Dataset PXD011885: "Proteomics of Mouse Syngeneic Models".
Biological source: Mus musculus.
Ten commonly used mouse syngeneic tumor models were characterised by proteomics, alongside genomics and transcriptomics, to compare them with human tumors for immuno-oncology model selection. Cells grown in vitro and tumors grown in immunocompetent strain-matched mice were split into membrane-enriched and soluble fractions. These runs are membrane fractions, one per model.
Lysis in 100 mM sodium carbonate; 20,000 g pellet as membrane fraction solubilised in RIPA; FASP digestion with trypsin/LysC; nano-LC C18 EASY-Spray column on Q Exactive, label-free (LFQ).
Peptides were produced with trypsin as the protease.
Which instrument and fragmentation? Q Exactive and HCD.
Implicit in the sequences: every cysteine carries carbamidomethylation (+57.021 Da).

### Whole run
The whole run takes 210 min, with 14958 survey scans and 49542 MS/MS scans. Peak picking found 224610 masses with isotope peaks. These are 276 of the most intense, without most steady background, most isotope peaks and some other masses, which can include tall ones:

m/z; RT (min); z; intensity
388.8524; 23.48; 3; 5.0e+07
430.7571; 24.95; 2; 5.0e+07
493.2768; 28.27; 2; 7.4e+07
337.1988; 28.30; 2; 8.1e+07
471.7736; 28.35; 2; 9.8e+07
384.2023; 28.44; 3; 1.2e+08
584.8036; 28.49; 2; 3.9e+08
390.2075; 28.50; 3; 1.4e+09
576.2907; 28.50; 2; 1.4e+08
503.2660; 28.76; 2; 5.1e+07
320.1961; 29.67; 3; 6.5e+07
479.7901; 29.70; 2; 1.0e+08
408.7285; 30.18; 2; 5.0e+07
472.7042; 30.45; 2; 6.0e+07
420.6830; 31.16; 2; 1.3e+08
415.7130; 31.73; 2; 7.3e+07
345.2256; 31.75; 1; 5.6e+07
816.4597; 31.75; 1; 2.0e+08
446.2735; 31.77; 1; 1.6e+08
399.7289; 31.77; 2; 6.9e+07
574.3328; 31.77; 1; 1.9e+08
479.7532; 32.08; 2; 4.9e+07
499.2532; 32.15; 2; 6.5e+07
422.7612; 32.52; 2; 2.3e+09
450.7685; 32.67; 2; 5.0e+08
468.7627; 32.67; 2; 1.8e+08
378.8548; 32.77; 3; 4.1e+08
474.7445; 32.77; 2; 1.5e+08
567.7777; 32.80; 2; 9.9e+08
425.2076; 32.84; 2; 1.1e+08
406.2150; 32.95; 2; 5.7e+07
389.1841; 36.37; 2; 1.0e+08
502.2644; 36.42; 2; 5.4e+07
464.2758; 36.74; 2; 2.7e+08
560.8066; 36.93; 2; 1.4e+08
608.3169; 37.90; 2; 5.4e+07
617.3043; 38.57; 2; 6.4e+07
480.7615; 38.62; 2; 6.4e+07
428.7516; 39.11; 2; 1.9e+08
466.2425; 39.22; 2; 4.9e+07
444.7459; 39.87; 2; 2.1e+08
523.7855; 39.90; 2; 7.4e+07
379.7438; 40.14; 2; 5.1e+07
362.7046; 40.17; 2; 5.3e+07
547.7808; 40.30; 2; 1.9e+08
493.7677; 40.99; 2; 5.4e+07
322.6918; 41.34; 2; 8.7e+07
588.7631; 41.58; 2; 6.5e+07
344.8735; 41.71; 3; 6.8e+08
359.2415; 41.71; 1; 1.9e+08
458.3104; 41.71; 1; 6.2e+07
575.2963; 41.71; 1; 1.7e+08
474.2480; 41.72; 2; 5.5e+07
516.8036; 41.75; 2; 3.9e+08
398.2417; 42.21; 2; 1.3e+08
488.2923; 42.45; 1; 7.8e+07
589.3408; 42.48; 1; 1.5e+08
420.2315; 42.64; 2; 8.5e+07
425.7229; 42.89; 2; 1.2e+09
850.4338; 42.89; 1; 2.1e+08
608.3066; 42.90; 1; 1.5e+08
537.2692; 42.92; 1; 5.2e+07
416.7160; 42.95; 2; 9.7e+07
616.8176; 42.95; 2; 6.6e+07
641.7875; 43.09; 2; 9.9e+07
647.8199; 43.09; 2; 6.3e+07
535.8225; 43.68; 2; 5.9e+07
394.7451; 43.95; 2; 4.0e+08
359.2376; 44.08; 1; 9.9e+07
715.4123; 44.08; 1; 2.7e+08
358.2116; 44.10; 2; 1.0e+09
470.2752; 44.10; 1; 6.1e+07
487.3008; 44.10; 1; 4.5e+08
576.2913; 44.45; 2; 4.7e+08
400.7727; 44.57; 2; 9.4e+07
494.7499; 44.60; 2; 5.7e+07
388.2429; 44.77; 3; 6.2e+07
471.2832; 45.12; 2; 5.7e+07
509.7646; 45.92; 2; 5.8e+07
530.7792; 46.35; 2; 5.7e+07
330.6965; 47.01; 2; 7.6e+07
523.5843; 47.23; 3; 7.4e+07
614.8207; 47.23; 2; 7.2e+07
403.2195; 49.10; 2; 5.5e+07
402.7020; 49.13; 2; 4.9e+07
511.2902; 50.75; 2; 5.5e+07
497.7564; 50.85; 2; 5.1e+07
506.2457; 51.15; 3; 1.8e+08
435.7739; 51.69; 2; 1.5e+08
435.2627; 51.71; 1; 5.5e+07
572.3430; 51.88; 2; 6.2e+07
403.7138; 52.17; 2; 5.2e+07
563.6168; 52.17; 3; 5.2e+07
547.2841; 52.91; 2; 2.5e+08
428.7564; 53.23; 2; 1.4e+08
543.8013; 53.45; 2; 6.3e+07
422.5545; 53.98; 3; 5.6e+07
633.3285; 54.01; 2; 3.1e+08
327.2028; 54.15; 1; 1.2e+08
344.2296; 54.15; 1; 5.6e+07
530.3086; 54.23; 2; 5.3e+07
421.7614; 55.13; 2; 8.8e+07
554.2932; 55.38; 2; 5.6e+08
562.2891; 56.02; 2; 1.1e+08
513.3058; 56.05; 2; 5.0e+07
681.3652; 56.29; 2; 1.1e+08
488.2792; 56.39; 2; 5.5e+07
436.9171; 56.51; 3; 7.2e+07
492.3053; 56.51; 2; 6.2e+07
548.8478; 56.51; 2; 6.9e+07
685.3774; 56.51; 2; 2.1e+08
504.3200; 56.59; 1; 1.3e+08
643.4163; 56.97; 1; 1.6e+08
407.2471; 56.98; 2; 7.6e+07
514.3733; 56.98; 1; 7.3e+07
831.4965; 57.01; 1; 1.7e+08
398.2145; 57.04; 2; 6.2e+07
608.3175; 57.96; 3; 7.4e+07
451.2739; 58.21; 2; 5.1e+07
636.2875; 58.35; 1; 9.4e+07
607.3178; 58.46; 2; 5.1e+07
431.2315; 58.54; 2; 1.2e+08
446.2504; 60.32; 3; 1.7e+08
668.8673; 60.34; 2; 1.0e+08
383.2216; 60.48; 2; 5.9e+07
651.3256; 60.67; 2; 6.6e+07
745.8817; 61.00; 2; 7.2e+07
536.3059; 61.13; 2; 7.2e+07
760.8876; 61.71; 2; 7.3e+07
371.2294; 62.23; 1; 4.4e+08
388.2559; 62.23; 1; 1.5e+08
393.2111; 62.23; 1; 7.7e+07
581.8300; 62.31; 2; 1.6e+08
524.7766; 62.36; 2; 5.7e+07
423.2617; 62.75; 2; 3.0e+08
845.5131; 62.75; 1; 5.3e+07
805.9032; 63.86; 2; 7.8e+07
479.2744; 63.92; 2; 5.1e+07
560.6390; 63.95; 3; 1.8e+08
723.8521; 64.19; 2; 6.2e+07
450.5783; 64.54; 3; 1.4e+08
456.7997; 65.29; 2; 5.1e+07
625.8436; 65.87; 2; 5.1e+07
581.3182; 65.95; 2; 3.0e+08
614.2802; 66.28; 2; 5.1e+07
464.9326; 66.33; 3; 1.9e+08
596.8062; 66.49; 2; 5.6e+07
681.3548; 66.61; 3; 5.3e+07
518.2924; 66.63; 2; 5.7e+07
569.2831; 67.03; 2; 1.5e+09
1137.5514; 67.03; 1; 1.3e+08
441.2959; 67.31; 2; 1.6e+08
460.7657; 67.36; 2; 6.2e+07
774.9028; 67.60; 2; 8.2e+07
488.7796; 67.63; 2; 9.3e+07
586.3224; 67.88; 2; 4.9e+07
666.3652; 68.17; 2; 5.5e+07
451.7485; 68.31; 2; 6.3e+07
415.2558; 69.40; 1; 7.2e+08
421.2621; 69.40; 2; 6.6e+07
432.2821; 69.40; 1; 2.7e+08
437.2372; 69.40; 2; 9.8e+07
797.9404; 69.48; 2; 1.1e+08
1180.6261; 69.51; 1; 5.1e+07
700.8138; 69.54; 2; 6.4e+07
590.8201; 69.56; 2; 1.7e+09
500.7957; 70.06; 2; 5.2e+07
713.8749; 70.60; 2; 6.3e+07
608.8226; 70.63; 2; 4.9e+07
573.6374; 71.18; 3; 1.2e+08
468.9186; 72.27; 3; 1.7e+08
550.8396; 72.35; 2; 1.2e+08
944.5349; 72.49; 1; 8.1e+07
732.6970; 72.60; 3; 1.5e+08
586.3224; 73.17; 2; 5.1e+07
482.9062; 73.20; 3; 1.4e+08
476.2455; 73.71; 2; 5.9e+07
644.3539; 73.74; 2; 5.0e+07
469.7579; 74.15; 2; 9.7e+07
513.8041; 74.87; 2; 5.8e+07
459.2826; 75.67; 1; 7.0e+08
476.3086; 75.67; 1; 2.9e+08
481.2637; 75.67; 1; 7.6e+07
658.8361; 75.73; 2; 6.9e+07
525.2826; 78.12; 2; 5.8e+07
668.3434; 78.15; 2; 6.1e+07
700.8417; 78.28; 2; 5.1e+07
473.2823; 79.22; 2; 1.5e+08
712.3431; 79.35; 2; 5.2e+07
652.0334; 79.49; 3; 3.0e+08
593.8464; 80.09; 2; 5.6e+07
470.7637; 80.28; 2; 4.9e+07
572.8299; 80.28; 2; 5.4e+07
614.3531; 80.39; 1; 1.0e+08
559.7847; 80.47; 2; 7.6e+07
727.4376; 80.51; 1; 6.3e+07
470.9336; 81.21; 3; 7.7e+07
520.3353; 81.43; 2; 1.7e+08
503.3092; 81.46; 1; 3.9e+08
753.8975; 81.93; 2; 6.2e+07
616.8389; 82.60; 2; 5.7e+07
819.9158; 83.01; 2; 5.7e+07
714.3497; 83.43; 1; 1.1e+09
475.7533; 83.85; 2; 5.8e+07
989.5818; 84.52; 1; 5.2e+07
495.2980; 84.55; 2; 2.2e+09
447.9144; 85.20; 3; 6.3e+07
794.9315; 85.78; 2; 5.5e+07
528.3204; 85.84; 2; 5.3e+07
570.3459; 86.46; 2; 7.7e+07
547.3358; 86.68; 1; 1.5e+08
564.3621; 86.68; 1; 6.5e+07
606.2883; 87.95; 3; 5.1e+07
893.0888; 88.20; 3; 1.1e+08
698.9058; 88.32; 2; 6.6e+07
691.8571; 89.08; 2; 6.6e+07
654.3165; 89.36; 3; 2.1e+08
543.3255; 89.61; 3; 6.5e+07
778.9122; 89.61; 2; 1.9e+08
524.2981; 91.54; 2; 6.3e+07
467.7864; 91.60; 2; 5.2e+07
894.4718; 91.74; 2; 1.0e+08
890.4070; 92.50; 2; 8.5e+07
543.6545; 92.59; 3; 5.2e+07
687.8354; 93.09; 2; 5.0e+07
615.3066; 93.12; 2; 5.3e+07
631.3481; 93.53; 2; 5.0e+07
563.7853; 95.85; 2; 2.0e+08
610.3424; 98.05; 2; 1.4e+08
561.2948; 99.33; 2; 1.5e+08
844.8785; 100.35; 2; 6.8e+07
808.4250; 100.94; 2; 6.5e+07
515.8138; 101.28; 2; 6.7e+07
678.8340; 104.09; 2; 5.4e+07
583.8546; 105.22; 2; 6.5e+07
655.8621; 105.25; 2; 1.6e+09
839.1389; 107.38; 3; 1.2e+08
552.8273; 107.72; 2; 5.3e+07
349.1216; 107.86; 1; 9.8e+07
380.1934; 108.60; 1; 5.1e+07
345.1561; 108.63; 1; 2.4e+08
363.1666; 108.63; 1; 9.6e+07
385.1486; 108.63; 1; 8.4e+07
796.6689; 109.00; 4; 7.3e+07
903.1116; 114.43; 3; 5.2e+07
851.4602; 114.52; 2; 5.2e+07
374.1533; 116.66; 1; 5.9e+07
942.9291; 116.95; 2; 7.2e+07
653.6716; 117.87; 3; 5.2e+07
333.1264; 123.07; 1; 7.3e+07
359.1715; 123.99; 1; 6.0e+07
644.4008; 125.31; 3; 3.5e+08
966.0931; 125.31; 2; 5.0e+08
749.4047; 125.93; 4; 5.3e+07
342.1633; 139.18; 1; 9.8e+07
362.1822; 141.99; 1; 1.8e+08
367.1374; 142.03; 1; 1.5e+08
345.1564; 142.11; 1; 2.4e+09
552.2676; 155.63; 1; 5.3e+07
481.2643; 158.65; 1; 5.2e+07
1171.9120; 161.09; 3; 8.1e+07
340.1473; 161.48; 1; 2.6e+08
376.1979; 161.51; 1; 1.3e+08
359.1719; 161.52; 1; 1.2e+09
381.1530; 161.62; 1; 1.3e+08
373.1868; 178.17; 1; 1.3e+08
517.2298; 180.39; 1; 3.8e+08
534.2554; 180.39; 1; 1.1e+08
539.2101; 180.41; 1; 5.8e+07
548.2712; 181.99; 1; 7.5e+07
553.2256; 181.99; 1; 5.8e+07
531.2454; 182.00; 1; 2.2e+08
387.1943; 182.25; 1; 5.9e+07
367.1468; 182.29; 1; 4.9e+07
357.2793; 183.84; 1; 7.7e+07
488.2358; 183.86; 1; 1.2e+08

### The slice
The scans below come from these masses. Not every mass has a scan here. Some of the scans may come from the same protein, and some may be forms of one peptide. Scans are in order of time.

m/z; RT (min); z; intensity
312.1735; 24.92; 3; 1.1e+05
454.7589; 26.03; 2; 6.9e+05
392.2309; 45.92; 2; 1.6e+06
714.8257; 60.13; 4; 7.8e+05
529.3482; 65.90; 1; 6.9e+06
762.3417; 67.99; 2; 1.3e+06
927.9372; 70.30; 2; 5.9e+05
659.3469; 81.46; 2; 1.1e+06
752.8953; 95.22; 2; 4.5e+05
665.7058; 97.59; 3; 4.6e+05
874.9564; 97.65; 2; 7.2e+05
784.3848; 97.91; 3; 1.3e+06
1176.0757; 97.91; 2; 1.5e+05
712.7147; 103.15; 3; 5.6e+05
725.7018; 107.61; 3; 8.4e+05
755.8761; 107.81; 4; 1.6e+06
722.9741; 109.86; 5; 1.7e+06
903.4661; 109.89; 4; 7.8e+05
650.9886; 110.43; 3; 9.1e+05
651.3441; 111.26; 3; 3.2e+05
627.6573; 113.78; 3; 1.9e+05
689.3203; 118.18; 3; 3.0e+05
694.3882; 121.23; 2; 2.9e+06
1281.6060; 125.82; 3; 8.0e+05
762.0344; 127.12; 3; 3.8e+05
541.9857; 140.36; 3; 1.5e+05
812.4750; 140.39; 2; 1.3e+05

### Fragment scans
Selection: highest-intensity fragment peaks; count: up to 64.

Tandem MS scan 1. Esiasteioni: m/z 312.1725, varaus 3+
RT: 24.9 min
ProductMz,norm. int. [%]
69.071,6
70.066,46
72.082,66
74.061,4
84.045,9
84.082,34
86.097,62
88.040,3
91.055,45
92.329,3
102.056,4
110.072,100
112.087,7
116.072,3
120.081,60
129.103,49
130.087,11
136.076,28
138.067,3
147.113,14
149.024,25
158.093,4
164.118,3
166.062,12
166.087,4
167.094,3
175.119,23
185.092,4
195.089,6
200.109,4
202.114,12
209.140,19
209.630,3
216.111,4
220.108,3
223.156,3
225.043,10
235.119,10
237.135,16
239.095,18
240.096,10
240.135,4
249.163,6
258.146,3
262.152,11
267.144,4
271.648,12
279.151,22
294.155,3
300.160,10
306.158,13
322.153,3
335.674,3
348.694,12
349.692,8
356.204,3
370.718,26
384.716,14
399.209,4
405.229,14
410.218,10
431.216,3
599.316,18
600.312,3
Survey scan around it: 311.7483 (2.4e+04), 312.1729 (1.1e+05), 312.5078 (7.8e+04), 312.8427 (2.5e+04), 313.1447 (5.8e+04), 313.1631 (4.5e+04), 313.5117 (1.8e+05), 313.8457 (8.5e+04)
Peaks accounted for: 110.072: Imm-H; 72.082: Imm-V; 175.119: y1+; 279.151: y7+++; 209.140: a2+; 237.135: b2+; 405.229: y3+; 306.158: y2+; 271.648: y4++; 300.160: y5++; 349.692: y6++; 112.087: Imm-R-NH3; 158.093: y1-NH3+; 294.155: int HVG; 431.216: int HVGH
Sequence: VHVGHVMR
Estimated confidence: 0.90

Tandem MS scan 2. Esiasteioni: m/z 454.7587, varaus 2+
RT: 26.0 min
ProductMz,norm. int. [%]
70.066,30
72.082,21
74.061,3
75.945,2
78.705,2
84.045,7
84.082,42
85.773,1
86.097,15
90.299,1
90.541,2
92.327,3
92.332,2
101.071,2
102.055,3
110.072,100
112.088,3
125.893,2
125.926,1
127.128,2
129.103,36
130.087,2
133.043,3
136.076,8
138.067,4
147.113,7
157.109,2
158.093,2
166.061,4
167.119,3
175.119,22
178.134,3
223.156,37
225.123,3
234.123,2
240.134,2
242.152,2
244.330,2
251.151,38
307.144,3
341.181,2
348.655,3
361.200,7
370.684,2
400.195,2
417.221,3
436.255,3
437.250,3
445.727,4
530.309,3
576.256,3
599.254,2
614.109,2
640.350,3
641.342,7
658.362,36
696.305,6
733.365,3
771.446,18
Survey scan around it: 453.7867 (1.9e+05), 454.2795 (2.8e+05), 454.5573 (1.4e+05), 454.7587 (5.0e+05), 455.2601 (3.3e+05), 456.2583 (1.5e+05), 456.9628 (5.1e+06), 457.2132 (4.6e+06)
Peaks accounted for: 110.072: Imm-H; 251.151: b2+; 223.156: a2+; 658.362: y5+; 175.119: y1+; 771.446: y6+; 86.097: Imm-L/I; 361.200: b3-H2O+; 641.342: y5-NH3+; 84.045: Imm-Q-NH3; 530.309: y4+; 417.221: y3+; 112.088: Imm-R-NH3; 158.093: y1-NH3+; 157.109: y1-H2O+; 101.071: Imm-Q; 242.152: int LQ; 400.195: y3-NH3+
Sequence: HLQINQR
Estimated confidence: 0.99

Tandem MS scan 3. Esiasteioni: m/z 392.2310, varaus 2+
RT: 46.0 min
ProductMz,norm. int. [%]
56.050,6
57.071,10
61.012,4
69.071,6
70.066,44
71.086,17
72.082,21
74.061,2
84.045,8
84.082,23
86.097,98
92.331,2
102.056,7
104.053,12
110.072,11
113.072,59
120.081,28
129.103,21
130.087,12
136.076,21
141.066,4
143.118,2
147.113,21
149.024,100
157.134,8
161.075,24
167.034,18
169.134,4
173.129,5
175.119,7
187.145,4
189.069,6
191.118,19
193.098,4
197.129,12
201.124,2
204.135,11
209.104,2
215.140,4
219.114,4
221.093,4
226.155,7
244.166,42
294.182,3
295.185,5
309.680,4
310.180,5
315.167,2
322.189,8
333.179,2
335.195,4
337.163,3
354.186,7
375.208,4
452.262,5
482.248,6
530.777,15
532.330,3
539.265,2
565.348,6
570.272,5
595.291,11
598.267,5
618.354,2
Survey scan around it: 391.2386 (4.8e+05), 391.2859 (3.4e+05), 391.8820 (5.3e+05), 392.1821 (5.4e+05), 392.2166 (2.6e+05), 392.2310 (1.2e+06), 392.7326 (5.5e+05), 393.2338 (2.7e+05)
Peaks accounted for: no ion series assigned
Sequence: unknown

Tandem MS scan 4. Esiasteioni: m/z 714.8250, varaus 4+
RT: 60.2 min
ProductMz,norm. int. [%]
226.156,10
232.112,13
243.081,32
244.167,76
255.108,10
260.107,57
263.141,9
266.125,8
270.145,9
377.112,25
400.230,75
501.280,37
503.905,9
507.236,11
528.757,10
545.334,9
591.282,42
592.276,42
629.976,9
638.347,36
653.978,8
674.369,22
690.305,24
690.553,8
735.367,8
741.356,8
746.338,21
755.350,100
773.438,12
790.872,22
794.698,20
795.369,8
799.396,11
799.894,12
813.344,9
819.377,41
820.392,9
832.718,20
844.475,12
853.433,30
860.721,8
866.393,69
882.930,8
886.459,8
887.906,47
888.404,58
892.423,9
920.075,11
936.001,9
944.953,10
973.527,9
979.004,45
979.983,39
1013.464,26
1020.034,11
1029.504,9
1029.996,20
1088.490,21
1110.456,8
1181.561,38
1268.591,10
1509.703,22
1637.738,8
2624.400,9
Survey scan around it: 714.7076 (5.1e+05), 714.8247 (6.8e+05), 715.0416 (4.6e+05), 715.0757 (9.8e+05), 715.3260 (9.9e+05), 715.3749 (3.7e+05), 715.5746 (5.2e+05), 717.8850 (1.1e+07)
Peaks accounted for: 755.350: y14++; 400.230: y3+; 866.393: y24+++; 888.404: y17++ iso1; 260.107: b2+; 887.906: y17++; 591.282: y10++; 592.276: y17+++; 819.377: y16++; 979.983: y19++; 1181.561: y10+; 501.280: y4+; 638.347: y5+; 853.433: y7+; 1013.464: y8+; 377.112: int CTD; 1509.703: y14+; 790.872: y15++; 746.338: y14-H2O++; 832.718: y23+++; 232.112: a2+; 507.236: y8++; 1268.591: y11+; 1029.504: y20++; 629.976: y18+++; 503.905: y14+++; 263.141: int YV; 1637.738: y16+; 266.125: int QH
Sequence: VCTDCYVALHGAPGSSPACSQHTPQR
Estimated confidence: 0.99

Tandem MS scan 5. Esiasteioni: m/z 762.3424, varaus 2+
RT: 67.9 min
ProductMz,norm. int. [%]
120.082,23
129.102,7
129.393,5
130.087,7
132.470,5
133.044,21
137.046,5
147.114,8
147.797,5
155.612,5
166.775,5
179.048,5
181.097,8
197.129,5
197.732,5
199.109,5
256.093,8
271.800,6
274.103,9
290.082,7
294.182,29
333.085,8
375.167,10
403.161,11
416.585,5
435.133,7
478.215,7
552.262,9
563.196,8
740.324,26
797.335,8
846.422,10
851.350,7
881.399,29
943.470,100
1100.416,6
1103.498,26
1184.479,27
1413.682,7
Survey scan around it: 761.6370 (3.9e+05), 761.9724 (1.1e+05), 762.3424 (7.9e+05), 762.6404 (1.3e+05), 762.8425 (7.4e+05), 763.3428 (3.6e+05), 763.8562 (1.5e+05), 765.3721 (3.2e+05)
Peaks accounted for: 943.470: y9+; 1103.498: y10+; 120.082: Imm-F; 133.044: Imm-C(cam); 403.161: b4-H2O+; 846.422: y8+; 274.103: b3+; 552.262: y10++; 256.093: b3-H2O+; 147.114: y1+; 563.196: b5-H2O+; 181.097: int PT-H2O; 478.215: y4+; 130.087: y1-NH3+; 129.102: y1-H2O+; 199.109: int PT
Sequence: GDTFCPGPTLSEDK
Estimated confidence: 0.90

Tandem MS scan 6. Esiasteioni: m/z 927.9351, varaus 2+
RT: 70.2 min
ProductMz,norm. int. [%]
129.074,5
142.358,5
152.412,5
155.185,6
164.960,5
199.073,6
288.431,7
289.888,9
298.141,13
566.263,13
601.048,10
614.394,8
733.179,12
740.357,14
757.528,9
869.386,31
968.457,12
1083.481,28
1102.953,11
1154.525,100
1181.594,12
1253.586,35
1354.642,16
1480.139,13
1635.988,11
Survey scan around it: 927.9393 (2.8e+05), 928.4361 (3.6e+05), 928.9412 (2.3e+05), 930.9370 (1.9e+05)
Peaks accounted for: 1154.525: y12+; 1253.586: y13+; 869.386: y9+; 1083.481: y11+; 1354.642: y14+; 298.141: b3-H2O+; 968.457: y10+; 199.073: b2-H2O+
Sequence: ESVANTVADVESSGSTSSK
Estimated confidence: 0.90

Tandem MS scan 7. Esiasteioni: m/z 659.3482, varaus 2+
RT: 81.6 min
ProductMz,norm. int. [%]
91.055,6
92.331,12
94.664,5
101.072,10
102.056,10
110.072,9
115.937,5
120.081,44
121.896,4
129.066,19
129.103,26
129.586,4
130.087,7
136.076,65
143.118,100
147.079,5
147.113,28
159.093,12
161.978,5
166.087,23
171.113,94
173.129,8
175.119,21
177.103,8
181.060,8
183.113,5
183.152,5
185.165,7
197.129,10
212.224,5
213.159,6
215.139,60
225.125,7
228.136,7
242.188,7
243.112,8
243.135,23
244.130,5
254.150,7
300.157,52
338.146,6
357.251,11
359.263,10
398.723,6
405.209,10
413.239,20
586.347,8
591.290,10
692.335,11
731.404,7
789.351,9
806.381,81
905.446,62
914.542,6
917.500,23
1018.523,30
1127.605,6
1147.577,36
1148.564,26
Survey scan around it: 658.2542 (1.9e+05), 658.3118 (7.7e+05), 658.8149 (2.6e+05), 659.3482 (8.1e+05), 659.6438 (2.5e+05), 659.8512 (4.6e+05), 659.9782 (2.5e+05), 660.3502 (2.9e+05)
Peaks accounted for: 143.118: a2+; 171.113: b2+; 806.381: y6+; 905.446: y7+; 215.139: int EL-CO; 300.157: b3+; 1147.577: y9+; 1018.523: y8+; 243.135: int EL; 175.119: y1+; 413.239: b4+; 159.093: Imm-W; 692.335: y5+; 102.056: Imm-E; 405.209: y3+; 591.290: y4+; 789.351: y6-NH3+; 185.165: int LV-CO; 225.125: int EL-H2O; 213.159: int LV
Sequence: AVELVNTWTER
Estimated confidence: 0.99

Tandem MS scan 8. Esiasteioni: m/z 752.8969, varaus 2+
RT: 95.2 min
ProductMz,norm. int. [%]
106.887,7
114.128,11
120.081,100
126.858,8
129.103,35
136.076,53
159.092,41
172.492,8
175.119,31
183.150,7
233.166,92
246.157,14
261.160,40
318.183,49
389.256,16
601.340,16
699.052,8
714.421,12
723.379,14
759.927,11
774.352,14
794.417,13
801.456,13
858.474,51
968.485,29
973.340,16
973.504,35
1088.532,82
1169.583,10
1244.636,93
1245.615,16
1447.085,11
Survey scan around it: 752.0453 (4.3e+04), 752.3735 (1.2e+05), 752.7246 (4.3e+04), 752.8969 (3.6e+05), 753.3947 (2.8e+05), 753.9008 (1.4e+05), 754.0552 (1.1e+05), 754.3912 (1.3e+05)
Peaks accounted for: 120.081: Imm-F; 1244.636: y12+; 233.166: a2+; 1088.532: y10+; 858.474: y8+; 318.183: b3+; 261.160: b2+; 973.504: y9+; 175.119: y1+; 601.340: y5+; 246.157: y2+; 801.456: y7+; 714.421: y6+; 1169.583: y11-H2O+
Sequence: LFGVDDGSLQQVAR
Estimated confidence: 0.99

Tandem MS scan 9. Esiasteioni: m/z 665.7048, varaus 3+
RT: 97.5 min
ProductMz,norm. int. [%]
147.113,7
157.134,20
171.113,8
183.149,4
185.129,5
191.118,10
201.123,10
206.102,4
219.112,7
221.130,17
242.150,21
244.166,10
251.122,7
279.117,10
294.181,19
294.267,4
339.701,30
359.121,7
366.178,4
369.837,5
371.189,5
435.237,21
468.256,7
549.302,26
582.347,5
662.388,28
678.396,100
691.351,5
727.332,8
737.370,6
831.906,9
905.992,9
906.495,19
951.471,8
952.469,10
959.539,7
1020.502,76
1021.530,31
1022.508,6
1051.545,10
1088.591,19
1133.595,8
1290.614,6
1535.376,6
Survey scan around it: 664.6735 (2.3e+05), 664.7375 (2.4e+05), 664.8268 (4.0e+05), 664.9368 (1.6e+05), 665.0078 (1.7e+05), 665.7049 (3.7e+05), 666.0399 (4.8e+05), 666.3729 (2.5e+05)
Peaks accounted for: 678.396: y6+; 1021.530: y9+; 339.701: y6++; 662.388: b7+; 549.302: int PPVPSA; 435.237: int PLSH; 242.150: int IQ; 157.134: a2+; 906.495: y8+; 294.181: int PPV; 191.118: y3++; 201.123: int LS; 244.166: y2+; 905.992: y17++; 468.256: y4+; 147.113: y1+; 359.121: int QDD; 185.129: b2+
Sequence: ALPPVPSAIQDDIPLSHPK
Estimated confidence: 0.99

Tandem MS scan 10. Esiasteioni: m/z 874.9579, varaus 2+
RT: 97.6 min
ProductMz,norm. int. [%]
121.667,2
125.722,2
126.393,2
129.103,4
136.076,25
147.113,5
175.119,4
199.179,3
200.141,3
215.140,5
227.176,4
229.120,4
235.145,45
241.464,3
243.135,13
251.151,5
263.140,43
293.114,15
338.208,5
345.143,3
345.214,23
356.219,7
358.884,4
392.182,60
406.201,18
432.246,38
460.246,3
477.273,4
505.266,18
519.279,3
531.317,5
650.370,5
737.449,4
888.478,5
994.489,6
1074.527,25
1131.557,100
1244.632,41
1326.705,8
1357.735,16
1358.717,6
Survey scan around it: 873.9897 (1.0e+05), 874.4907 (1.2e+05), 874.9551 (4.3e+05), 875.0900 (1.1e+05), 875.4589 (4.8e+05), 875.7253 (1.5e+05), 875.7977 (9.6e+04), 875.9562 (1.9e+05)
Peaks accounted for: 1131.557: y11+; 392.182: b3+; 235.145: a2+; 263.140: b2+; 1244.632: y12+; 432.246: y4+; 1074.527: y10+; 136.076: Imm-Y; 345.214: y3+; 505.266: b4+; 406.201: int YEL; 1357.735: y13+; 293.114: int YE; 243.135: int EL; 356.219: int ELL; 215.140: int EL-CO; 147.113: y1+; 531.317: y5+; 888.478: y8+; 338.208: int ELL-H2O; 477.273: a4+; 227.176: int LL; 229.120: int DI; 129.103: y1-H2O+; 519.279: int YELL; 199.179: int LL-CO
Sequence: VYELLGGEEDIVSPTK
Estimated confidence: 0.99

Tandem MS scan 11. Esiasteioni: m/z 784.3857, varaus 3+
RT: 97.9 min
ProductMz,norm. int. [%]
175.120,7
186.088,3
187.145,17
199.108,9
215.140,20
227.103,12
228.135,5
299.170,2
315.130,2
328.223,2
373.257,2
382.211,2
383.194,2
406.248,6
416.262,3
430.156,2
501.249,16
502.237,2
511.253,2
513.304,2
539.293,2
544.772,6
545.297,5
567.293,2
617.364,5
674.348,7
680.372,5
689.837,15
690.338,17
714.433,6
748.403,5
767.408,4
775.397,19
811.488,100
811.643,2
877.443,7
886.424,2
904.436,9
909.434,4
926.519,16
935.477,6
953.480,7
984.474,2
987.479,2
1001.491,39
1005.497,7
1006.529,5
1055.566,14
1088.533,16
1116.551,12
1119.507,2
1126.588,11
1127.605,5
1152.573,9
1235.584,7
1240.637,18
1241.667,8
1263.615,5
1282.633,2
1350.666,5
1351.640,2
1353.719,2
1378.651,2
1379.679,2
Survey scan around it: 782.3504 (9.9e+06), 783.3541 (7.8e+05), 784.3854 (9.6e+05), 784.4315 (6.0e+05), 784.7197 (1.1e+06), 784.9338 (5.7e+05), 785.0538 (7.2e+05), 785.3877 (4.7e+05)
Peaks accounted for: 1001.491: y8+; 215.140: b2+; 775.397: y6+; 187.145: a2+; 501.249: y8++; 1088.533: y9+; 227.103: int PE; 1116.551: b9+; 199.108: int PE-CO; 904.436: y7+; 953.480: b8+; 1235.584: y10+; 674.348: y5+; 175.120: y1+; 544.772: y9++; 935.477: b8-H2O+; 545.297: y4+; 1263.615: b10+; 680.372: b6+; 1350.666: b11+; 767.408: b7+; 416.262: y3+; 886.424: y7-H2O+; 567.293: b5+; 539.293: a5+; 984.474: y8-NH3+
Sequence: ITQSHLSWYFSPETEELQR
Estimated confidence: 0.99
Likely co-fragmented peptide: TLINAEDPPMIVVR/2 at m/z 784.43, with 328.223: b3+; 373.257: y3+; 513.304: b5+; 714.433: y6+; 811.488: y7+; 926.519: y8+; 1126.588: y10+; 1240.637: y11+; 1353.719: y12+

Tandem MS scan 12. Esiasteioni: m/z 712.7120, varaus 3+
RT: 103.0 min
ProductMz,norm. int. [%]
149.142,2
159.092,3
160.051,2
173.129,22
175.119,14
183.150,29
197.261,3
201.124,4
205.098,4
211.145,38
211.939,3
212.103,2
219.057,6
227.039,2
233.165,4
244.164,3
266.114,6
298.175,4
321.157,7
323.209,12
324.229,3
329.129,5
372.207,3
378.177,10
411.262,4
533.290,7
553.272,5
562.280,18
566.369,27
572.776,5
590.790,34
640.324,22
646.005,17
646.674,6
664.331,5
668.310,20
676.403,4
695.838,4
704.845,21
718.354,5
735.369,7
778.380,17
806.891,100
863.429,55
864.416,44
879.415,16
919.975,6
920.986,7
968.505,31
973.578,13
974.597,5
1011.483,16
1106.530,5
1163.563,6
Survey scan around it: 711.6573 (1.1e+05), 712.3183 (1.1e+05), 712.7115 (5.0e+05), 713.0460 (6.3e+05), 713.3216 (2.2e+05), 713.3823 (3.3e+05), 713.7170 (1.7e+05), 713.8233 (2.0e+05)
Peaks accounted for: 806.891: y15++; 863.429: y16++; 211.145: int LP; 590.790: y11++; 968.505: y18++; 183.150: int LP-CO; 640.324: y12++; 173.129: a2+; 704.845: y13++; 562.280: y10++; 646.005: y18+++; 778.380: y14++; 175.119: y1+; 919.975: y17++; 553.272: y10-H2O++; 1106.530: y10-NH3+; 695.838: y13-H2O++; 205.098: int GF; 298.175: b3+; 201.124: b2+; 411.262: b4+; 324.229: int LPL
Sequence: SLPLIGFEVGPPEAGERPDR
Estimated confidence: 0.99

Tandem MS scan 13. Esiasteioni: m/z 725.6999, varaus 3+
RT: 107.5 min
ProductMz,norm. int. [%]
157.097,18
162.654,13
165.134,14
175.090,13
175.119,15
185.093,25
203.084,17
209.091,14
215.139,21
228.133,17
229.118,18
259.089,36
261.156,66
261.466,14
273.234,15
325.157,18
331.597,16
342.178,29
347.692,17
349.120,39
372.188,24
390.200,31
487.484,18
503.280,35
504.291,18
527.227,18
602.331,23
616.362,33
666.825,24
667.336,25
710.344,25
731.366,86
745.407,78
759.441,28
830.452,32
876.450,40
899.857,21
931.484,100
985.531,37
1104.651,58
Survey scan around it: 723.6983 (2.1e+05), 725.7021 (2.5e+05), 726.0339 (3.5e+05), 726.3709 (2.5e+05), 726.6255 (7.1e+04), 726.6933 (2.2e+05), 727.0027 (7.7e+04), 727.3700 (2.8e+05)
Peaks accounted for: 745.407: y6+; 261.156: y2+; 876.450: y7+; 503.280: y4+; 616.362: y5+; 390.200: y3+; 342.178: int LNN; 710.344: y13++; 372.188: y3-H2O+; 666.825: y12++; 527.227: b5-NH3+; 203.084: b2+; 175.090: a2+
Sequence: AMLNNLVSPSSGQMELLENK
Estimated confidence: 0.90

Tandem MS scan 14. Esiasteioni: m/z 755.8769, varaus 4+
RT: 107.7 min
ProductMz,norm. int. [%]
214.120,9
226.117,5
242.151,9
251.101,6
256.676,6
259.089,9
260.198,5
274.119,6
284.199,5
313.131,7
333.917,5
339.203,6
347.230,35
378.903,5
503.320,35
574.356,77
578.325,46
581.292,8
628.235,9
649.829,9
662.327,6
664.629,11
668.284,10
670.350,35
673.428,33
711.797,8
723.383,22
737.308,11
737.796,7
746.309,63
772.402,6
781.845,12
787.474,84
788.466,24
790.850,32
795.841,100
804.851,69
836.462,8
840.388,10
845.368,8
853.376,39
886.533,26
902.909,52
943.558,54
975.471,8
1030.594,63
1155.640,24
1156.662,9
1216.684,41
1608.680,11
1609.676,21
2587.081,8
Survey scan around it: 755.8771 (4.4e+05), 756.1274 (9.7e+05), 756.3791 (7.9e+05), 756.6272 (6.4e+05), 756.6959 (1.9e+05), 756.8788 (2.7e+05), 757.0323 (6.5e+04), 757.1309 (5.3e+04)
Peaks accounted for: 795.841: b15-H2O++; 787.474: y8+; 574.356: y6+; 804.851: b15++; 746.309: b14-H2O++; 1030.594: y11+; 943.558: y10+; 902.909: b17++; 1216.684: y12+; 853.376: b16++; 503.320: y5+; 347.230: y3+; 673.428: y7+; 886.533: y9+; 1609.676: b15+ iso1; 1608.680: b15+; 840.388: b7+; 668.284: b12++; 628.235: b5+; 214.120: int VN; 711.797: b13++; 274.119: int WS; 260.198: y2+
Sequence: SCHGWVLGEHGDSSVPVWSGVNVAGVSLK
Estimated confidence: 0.99

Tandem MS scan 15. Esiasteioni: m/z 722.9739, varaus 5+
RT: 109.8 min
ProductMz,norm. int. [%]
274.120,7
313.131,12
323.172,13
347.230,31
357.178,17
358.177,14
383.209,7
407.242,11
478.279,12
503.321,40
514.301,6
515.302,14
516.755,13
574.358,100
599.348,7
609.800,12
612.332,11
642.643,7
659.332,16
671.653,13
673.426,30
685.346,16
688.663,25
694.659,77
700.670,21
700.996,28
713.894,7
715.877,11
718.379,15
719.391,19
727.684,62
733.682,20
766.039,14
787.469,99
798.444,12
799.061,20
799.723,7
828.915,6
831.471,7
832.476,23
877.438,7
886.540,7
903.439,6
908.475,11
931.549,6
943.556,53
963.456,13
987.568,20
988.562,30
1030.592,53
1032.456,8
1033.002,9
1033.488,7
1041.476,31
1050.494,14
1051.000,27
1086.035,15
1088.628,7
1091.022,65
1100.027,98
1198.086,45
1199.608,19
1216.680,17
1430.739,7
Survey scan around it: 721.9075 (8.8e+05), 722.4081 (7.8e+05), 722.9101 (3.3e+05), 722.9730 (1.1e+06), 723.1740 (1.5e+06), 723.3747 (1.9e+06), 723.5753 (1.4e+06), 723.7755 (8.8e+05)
Compared with scan 14, the neutral mass is about 590.35 Da heavier. Shared peaks include that scan's y5+, y6+, y7+, y8+, y9+, y10+, y11+ and y12+. Moved by the same mass, divided by the ion's charge: that scan's b7+ to 1430.739 (b13+ here), b12++ to 963.456 (b18++ here), b15++ to 1100.027 (b21++ here), b17++ to 1198.086 (b23++ here).
Peaks accounted for: 574.358: y6+; 787.469: y8+; 1100.027: b21++; 1091.022: b21-H2O++; 943.556: y10+; 1030.592: y11+; 1198.086: b23++; 503.321: y5+; 347.230: y3+; 673.426: y7+; 1051.000: b20++ iso1; 700.670: b20+++; 799.061: b23+++; 733.682: b21+++; 1216.680: y12+; 659.332: b12++; 766.039: b22+++; 1050.494: b20++; 516.755: b10++; 671.653: b19+++; 963.456: b18++; 478.279: b5+; 609.800: b11++; 715.877: b13++; 407.242: b4+; 642.643: b18+++; 274.120: int WS; 886.540: y9+; 877.438: b16++; 1430.739: b13+; 383.209: int PVW
Sequence: LGVHALSCHGWVLGEHGDSSVPVWSGVNVAGVSLK
Estimated confidence: 0.99

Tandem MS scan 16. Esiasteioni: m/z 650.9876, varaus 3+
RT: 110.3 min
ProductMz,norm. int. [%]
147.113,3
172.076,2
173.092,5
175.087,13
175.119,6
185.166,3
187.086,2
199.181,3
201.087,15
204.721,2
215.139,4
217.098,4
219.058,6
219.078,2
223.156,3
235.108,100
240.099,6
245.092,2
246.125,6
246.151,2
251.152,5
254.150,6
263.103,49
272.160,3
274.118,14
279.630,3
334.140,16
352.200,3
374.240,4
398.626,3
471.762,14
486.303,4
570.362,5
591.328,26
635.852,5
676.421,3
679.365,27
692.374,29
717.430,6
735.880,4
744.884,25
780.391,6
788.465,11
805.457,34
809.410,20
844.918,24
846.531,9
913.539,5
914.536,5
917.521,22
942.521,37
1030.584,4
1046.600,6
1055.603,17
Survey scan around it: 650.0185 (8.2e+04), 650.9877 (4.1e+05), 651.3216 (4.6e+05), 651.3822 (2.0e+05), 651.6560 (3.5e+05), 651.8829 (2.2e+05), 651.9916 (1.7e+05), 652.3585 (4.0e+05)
Peaks accounted for: 235.108: a2+; 263.103: b2+; 942.521: y8+; 805.457: y7+; 692.374: y6+; 679.365: y12++; 591.328: y5+; 744.884: y13++; 844.918: y15++; 809.410: y14++; 1055.603: y9+; 334.140: b3+; 201.087: int AE; 471.762: y8++; 175.119: y1+; 251.152: int LH; 635.852: y11++; 173.092: int TA; 215.139: int LT; 735.880: y13-H2O++; 223.156: int LH-CO; 352.200: int HLT; 219.078: int MS; 245.092: b2-H2O+
Sequence: DFAEMSSQLHLTPFTAR
Estimated confidence: 0.99

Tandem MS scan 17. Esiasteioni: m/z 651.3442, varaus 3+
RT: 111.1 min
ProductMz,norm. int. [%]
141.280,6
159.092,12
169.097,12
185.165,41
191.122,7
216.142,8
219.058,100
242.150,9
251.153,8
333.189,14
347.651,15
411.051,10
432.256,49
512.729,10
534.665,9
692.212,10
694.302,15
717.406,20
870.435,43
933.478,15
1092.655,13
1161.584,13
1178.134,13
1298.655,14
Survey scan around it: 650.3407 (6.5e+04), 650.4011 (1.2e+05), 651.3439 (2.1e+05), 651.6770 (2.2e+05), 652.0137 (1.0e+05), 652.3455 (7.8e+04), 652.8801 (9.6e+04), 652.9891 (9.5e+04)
Peaks accounted for: 432.256: y4+; 870.435: y15++; 185.165: a2+; 717.406: y6+; 933.478: y8+; 694.302: int PAICHD; 333.189: y3+; 1298.655: y11+; 1161.584: y10+; 169.097: int PA; 159.092: Imm-W
Sequence: VLPAICHDITDWVVGTR
Estimated confidence: 0.90

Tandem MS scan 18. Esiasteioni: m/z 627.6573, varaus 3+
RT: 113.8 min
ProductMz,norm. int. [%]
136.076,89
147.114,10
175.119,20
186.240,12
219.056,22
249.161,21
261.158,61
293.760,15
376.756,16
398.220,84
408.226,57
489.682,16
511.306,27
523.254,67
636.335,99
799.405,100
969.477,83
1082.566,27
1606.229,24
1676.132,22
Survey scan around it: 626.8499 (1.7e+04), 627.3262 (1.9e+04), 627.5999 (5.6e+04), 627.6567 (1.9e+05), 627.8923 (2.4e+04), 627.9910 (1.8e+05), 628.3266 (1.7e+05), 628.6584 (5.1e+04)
Peaks accounted for: 799.405: y7+; 636.335: y6+; 136.076: Imm-Y; 398.220: b3+; 969.477: b8+; 523.254: y5+; 261.158: b2+; 408.226: y4+; 511.306: b4+; 1082.566: b9+; 147.114: y1+
Sequence: IFHIVEDDLYIDFGGK
Estimated confidence: 0.99

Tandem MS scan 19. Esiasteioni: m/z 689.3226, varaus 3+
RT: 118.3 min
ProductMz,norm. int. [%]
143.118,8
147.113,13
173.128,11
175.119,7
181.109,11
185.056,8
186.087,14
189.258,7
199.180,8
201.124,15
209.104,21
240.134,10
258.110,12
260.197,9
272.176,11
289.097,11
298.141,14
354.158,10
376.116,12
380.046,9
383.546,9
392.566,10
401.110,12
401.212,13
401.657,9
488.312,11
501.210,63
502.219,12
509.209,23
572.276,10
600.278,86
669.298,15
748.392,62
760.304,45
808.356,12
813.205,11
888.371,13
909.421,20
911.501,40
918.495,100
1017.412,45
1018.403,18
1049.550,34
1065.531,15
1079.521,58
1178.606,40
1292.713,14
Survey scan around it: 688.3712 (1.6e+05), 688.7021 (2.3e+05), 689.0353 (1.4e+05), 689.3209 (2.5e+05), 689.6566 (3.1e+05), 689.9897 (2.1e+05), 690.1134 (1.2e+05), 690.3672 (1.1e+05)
Peaks accounted for: 918.495: y8+; 600.278: b5+; 501.210: b4+; 748.392: y6+; 1017.412: b8+; 760.304: b6+; 509.209: b8++; 209.104: b2+; 147.113: y1+; 888.371: b7+; 258.110: int QE; 376.116: int MED; 488.312: y4+; 289.097: int CQ; 181.109: a2+; 354.158: b3-H2O+; 260.197: y2+
Sequence: HAYEVCQEMGLMEDLLK
Estimated confidence: 0.99

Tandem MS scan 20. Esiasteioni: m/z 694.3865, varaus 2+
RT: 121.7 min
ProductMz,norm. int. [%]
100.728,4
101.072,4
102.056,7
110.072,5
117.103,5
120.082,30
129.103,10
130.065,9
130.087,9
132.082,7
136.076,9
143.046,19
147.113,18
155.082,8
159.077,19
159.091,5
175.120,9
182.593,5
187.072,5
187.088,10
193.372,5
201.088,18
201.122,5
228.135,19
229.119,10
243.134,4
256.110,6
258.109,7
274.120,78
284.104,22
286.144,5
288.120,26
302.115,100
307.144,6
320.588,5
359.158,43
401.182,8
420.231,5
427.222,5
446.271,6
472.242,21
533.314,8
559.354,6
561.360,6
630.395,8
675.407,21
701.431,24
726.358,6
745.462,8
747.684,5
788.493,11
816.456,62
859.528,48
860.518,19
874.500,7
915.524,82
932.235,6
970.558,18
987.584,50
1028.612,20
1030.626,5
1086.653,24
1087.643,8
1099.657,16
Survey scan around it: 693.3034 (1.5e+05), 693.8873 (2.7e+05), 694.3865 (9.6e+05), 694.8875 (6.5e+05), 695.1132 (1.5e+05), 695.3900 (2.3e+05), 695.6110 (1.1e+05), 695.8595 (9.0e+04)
Peaks accounted for: 302.115: b2+; 274.120: a2+; 987.584: y9+; 859.528: y8+; 1086.653: y10+; 284.104: b2-H2O+; 675.407: y6+; 147.113: y1+; 970.558: y9-NH3+; 788.493: y7+; 129.103: y1-H2O+; 130.087: y1-NH3+; 401.182: b3+; 561.360: y5+; 159.091: Imm-W; 101.072: Imm-Q
Sequence: DWVQAINSTLLK
Estimated confidence: 0.99
Likely co-fragmented peptide: TGEAIVDAALSALR/2 at m/z 693.89, with 159.077: b2+; 175.120: y1+; 288.120: b3+; 359.158: b4+; 446.271: y4+; 472.242: b5+; 559.354: y5+; 630.395: y6+; 701.431: y7+; 816.456: y8+; 915.524: y9+; 1028.612: y10+; 1099.657: y11+

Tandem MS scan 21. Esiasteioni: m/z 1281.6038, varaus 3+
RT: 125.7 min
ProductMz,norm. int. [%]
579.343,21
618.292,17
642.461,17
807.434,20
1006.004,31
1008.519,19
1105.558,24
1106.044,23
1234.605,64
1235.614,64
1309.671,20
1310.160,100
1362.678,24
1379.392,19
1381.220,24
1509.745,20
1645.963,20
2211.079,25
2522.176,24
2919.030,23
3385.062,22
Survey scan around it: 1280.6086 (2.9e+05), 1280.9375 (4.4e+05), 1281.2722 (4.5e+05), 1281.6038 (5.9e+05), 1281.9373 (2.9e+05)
Peaks accounted for: 1235.614: y11+ iso1; 1234.605: y11+; 1006.004: y18++; 1362.678: y12+; 579.343: y5+; 807.434: y7+; 1509.745: y13+; 1309.671: y25++; 1008.519: y9+
Sequence: GYEWDAGDADAAPLGAAPTPGIFSFQPESNPMPAVHR selected as M+3
Estimated confidence: 0.60

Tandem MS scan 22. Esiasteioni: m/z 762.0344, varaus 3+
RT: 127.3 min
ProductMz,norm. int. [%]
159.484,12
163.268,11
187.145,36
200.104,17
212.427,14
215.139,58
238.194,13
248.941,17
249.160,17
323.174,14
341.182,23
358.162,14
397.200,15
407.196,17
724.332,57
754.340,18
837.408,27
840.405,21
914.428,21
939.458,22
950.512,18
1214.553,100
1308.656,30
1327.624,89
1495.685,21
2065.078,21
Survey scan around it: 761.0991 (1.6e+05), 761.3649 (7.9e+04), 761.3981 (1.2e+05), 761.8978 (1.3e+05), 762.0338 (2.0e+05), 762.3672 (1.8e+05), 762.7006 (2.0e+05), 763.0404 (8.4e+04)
Peaks accounted for: 1214.553: y9+; 1327.624: y10+; 939.458: b17++; 1495.685: y12-H2O+; 914.428: y15++; 754.340: b8-NH3+; 407.196: y3+; 200.104: b2+
Sequence: QASVAAENSVICSFLHYMEK
Estimated confidence: 0.90

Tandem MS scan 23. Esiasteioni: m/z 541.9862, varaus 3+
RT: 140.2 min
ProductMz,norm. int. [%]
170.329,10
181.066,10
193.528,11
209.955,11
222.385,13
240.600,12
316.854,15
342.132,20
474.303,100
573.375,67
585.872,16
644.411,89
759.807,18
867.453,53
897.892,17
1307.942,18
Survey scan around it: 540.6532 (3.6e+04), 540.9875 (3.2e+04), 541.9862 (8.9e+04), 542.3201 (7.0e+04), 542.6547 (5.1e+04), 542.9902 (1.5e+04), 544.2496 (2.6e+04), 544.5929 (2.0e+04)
Peaks accounted for: 474.303: y4+; 644.411: y6+; 573.375: y5+; 867.453: b8+; 342.132: int PED
Sequence: IPEDILGEIAVSIVR
Estimated confidence: 0.90

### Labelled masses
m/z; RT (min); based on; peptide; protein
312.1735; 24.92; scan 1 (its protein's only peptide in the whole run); VHVGHVMR; Slc4a1ap (rests on one peptide)
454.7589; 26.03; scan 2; HLQINQR; Stat5a
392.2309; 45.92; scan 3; unlabelled; -
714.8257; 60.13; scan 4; VCTDCYVALHGAPGSSPACSQHTPQR; Fgd1
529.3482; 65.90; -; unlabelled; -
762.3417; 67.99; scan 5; GDTFCPGPTLSEDK; Fgd1
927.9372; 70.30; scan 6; ESVANTVADVESSGSTSSK; Ahctf1
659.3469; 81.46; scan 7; AVELVNTWTER; Fgd1
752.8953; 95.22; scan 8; LFGVDDGSLQQVAR; Igtp
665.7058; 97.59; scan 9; ALPPVPSAIQDDIPLSHPK; Tmem237 (or a close relative)
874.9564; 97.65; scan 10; VYELLGGEEDIVSPTK; Fgd1
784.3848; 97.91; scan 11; ITQSHLSWYFSPETEELQR; Fgd1
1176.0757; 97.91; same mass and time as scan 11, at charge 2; ITQSHLSWYFSPETEELQR; Fgd1
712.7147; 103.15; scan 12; SLPLIGFEVGPPEAGERPDR; Fgd1
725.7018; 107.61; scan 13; AMLNNLVSPSSGQMELLENK; Htatip2
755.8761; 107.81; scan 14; SCHGWVLGEHGDSSVPVWSGVNVAGVSLK; Ldha
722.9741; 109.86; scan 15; LGVHALSCHGWVLGEHGDSSVPVWSGVNVAGVSLK; Ldha
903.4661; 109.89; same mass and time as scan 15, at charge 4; LGVHALSCHGWVLGEHGDSSVPVWSGVNVAGVSLK; Ldha
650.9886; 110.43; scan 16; DFAEMSSQLHLTPFTAR; Bcl2
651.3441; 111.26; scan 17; VLPAICHDITDWVVGTR; Dnaaf5
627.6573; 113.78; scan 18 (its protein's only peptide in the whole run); IFHIVEDDLYIDFGGK; Mrps28 (rests on one peptide)
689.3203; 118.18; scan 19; HAYEVCQEMGLMEDLLK; Ahctf1
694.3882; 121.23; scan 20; DWVQAINSTLLK; Fgd1
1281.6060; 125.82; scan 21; GYEWDAGDADAAPLGAAPTPGIFSFQPESNPMPAVHR selected as M+3 (uncertain); Bcl2, if the peptide is right
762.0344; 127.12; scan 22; QASVAAENSVICSFLHYMEK; Fgd1
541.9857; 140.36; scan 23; IPEDILGEIAVSIVR; Map2k3
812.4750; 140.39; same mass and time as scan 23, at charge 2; IPEDILGEIAVSIVR; Map2k3

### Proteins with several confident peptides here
- Scans 4, 5, 7, 10, 11, 12, 20 and 22: 8 peptides of FYVE, RhoGEF and PH domain-containing protein 1 (Fgd1, P52734). These scans cover residues 476-486, 573-588, 678-689, 780-805, 813-832, 866-885, 891-909 and 921-934 of its 960 residues.
- Scans 6 and 19: 2 peptides of Protein ELYS (Ahctf1, Q8CJF7). These scans cover residues 911-927 and 1452-1470 of its 2243 residues.
- Scans 14 and 15: 2 peptides of L-lactate dehydrogenase A chain (Ldha, P06151). These scans cover residues 178-212 of its 332 residues.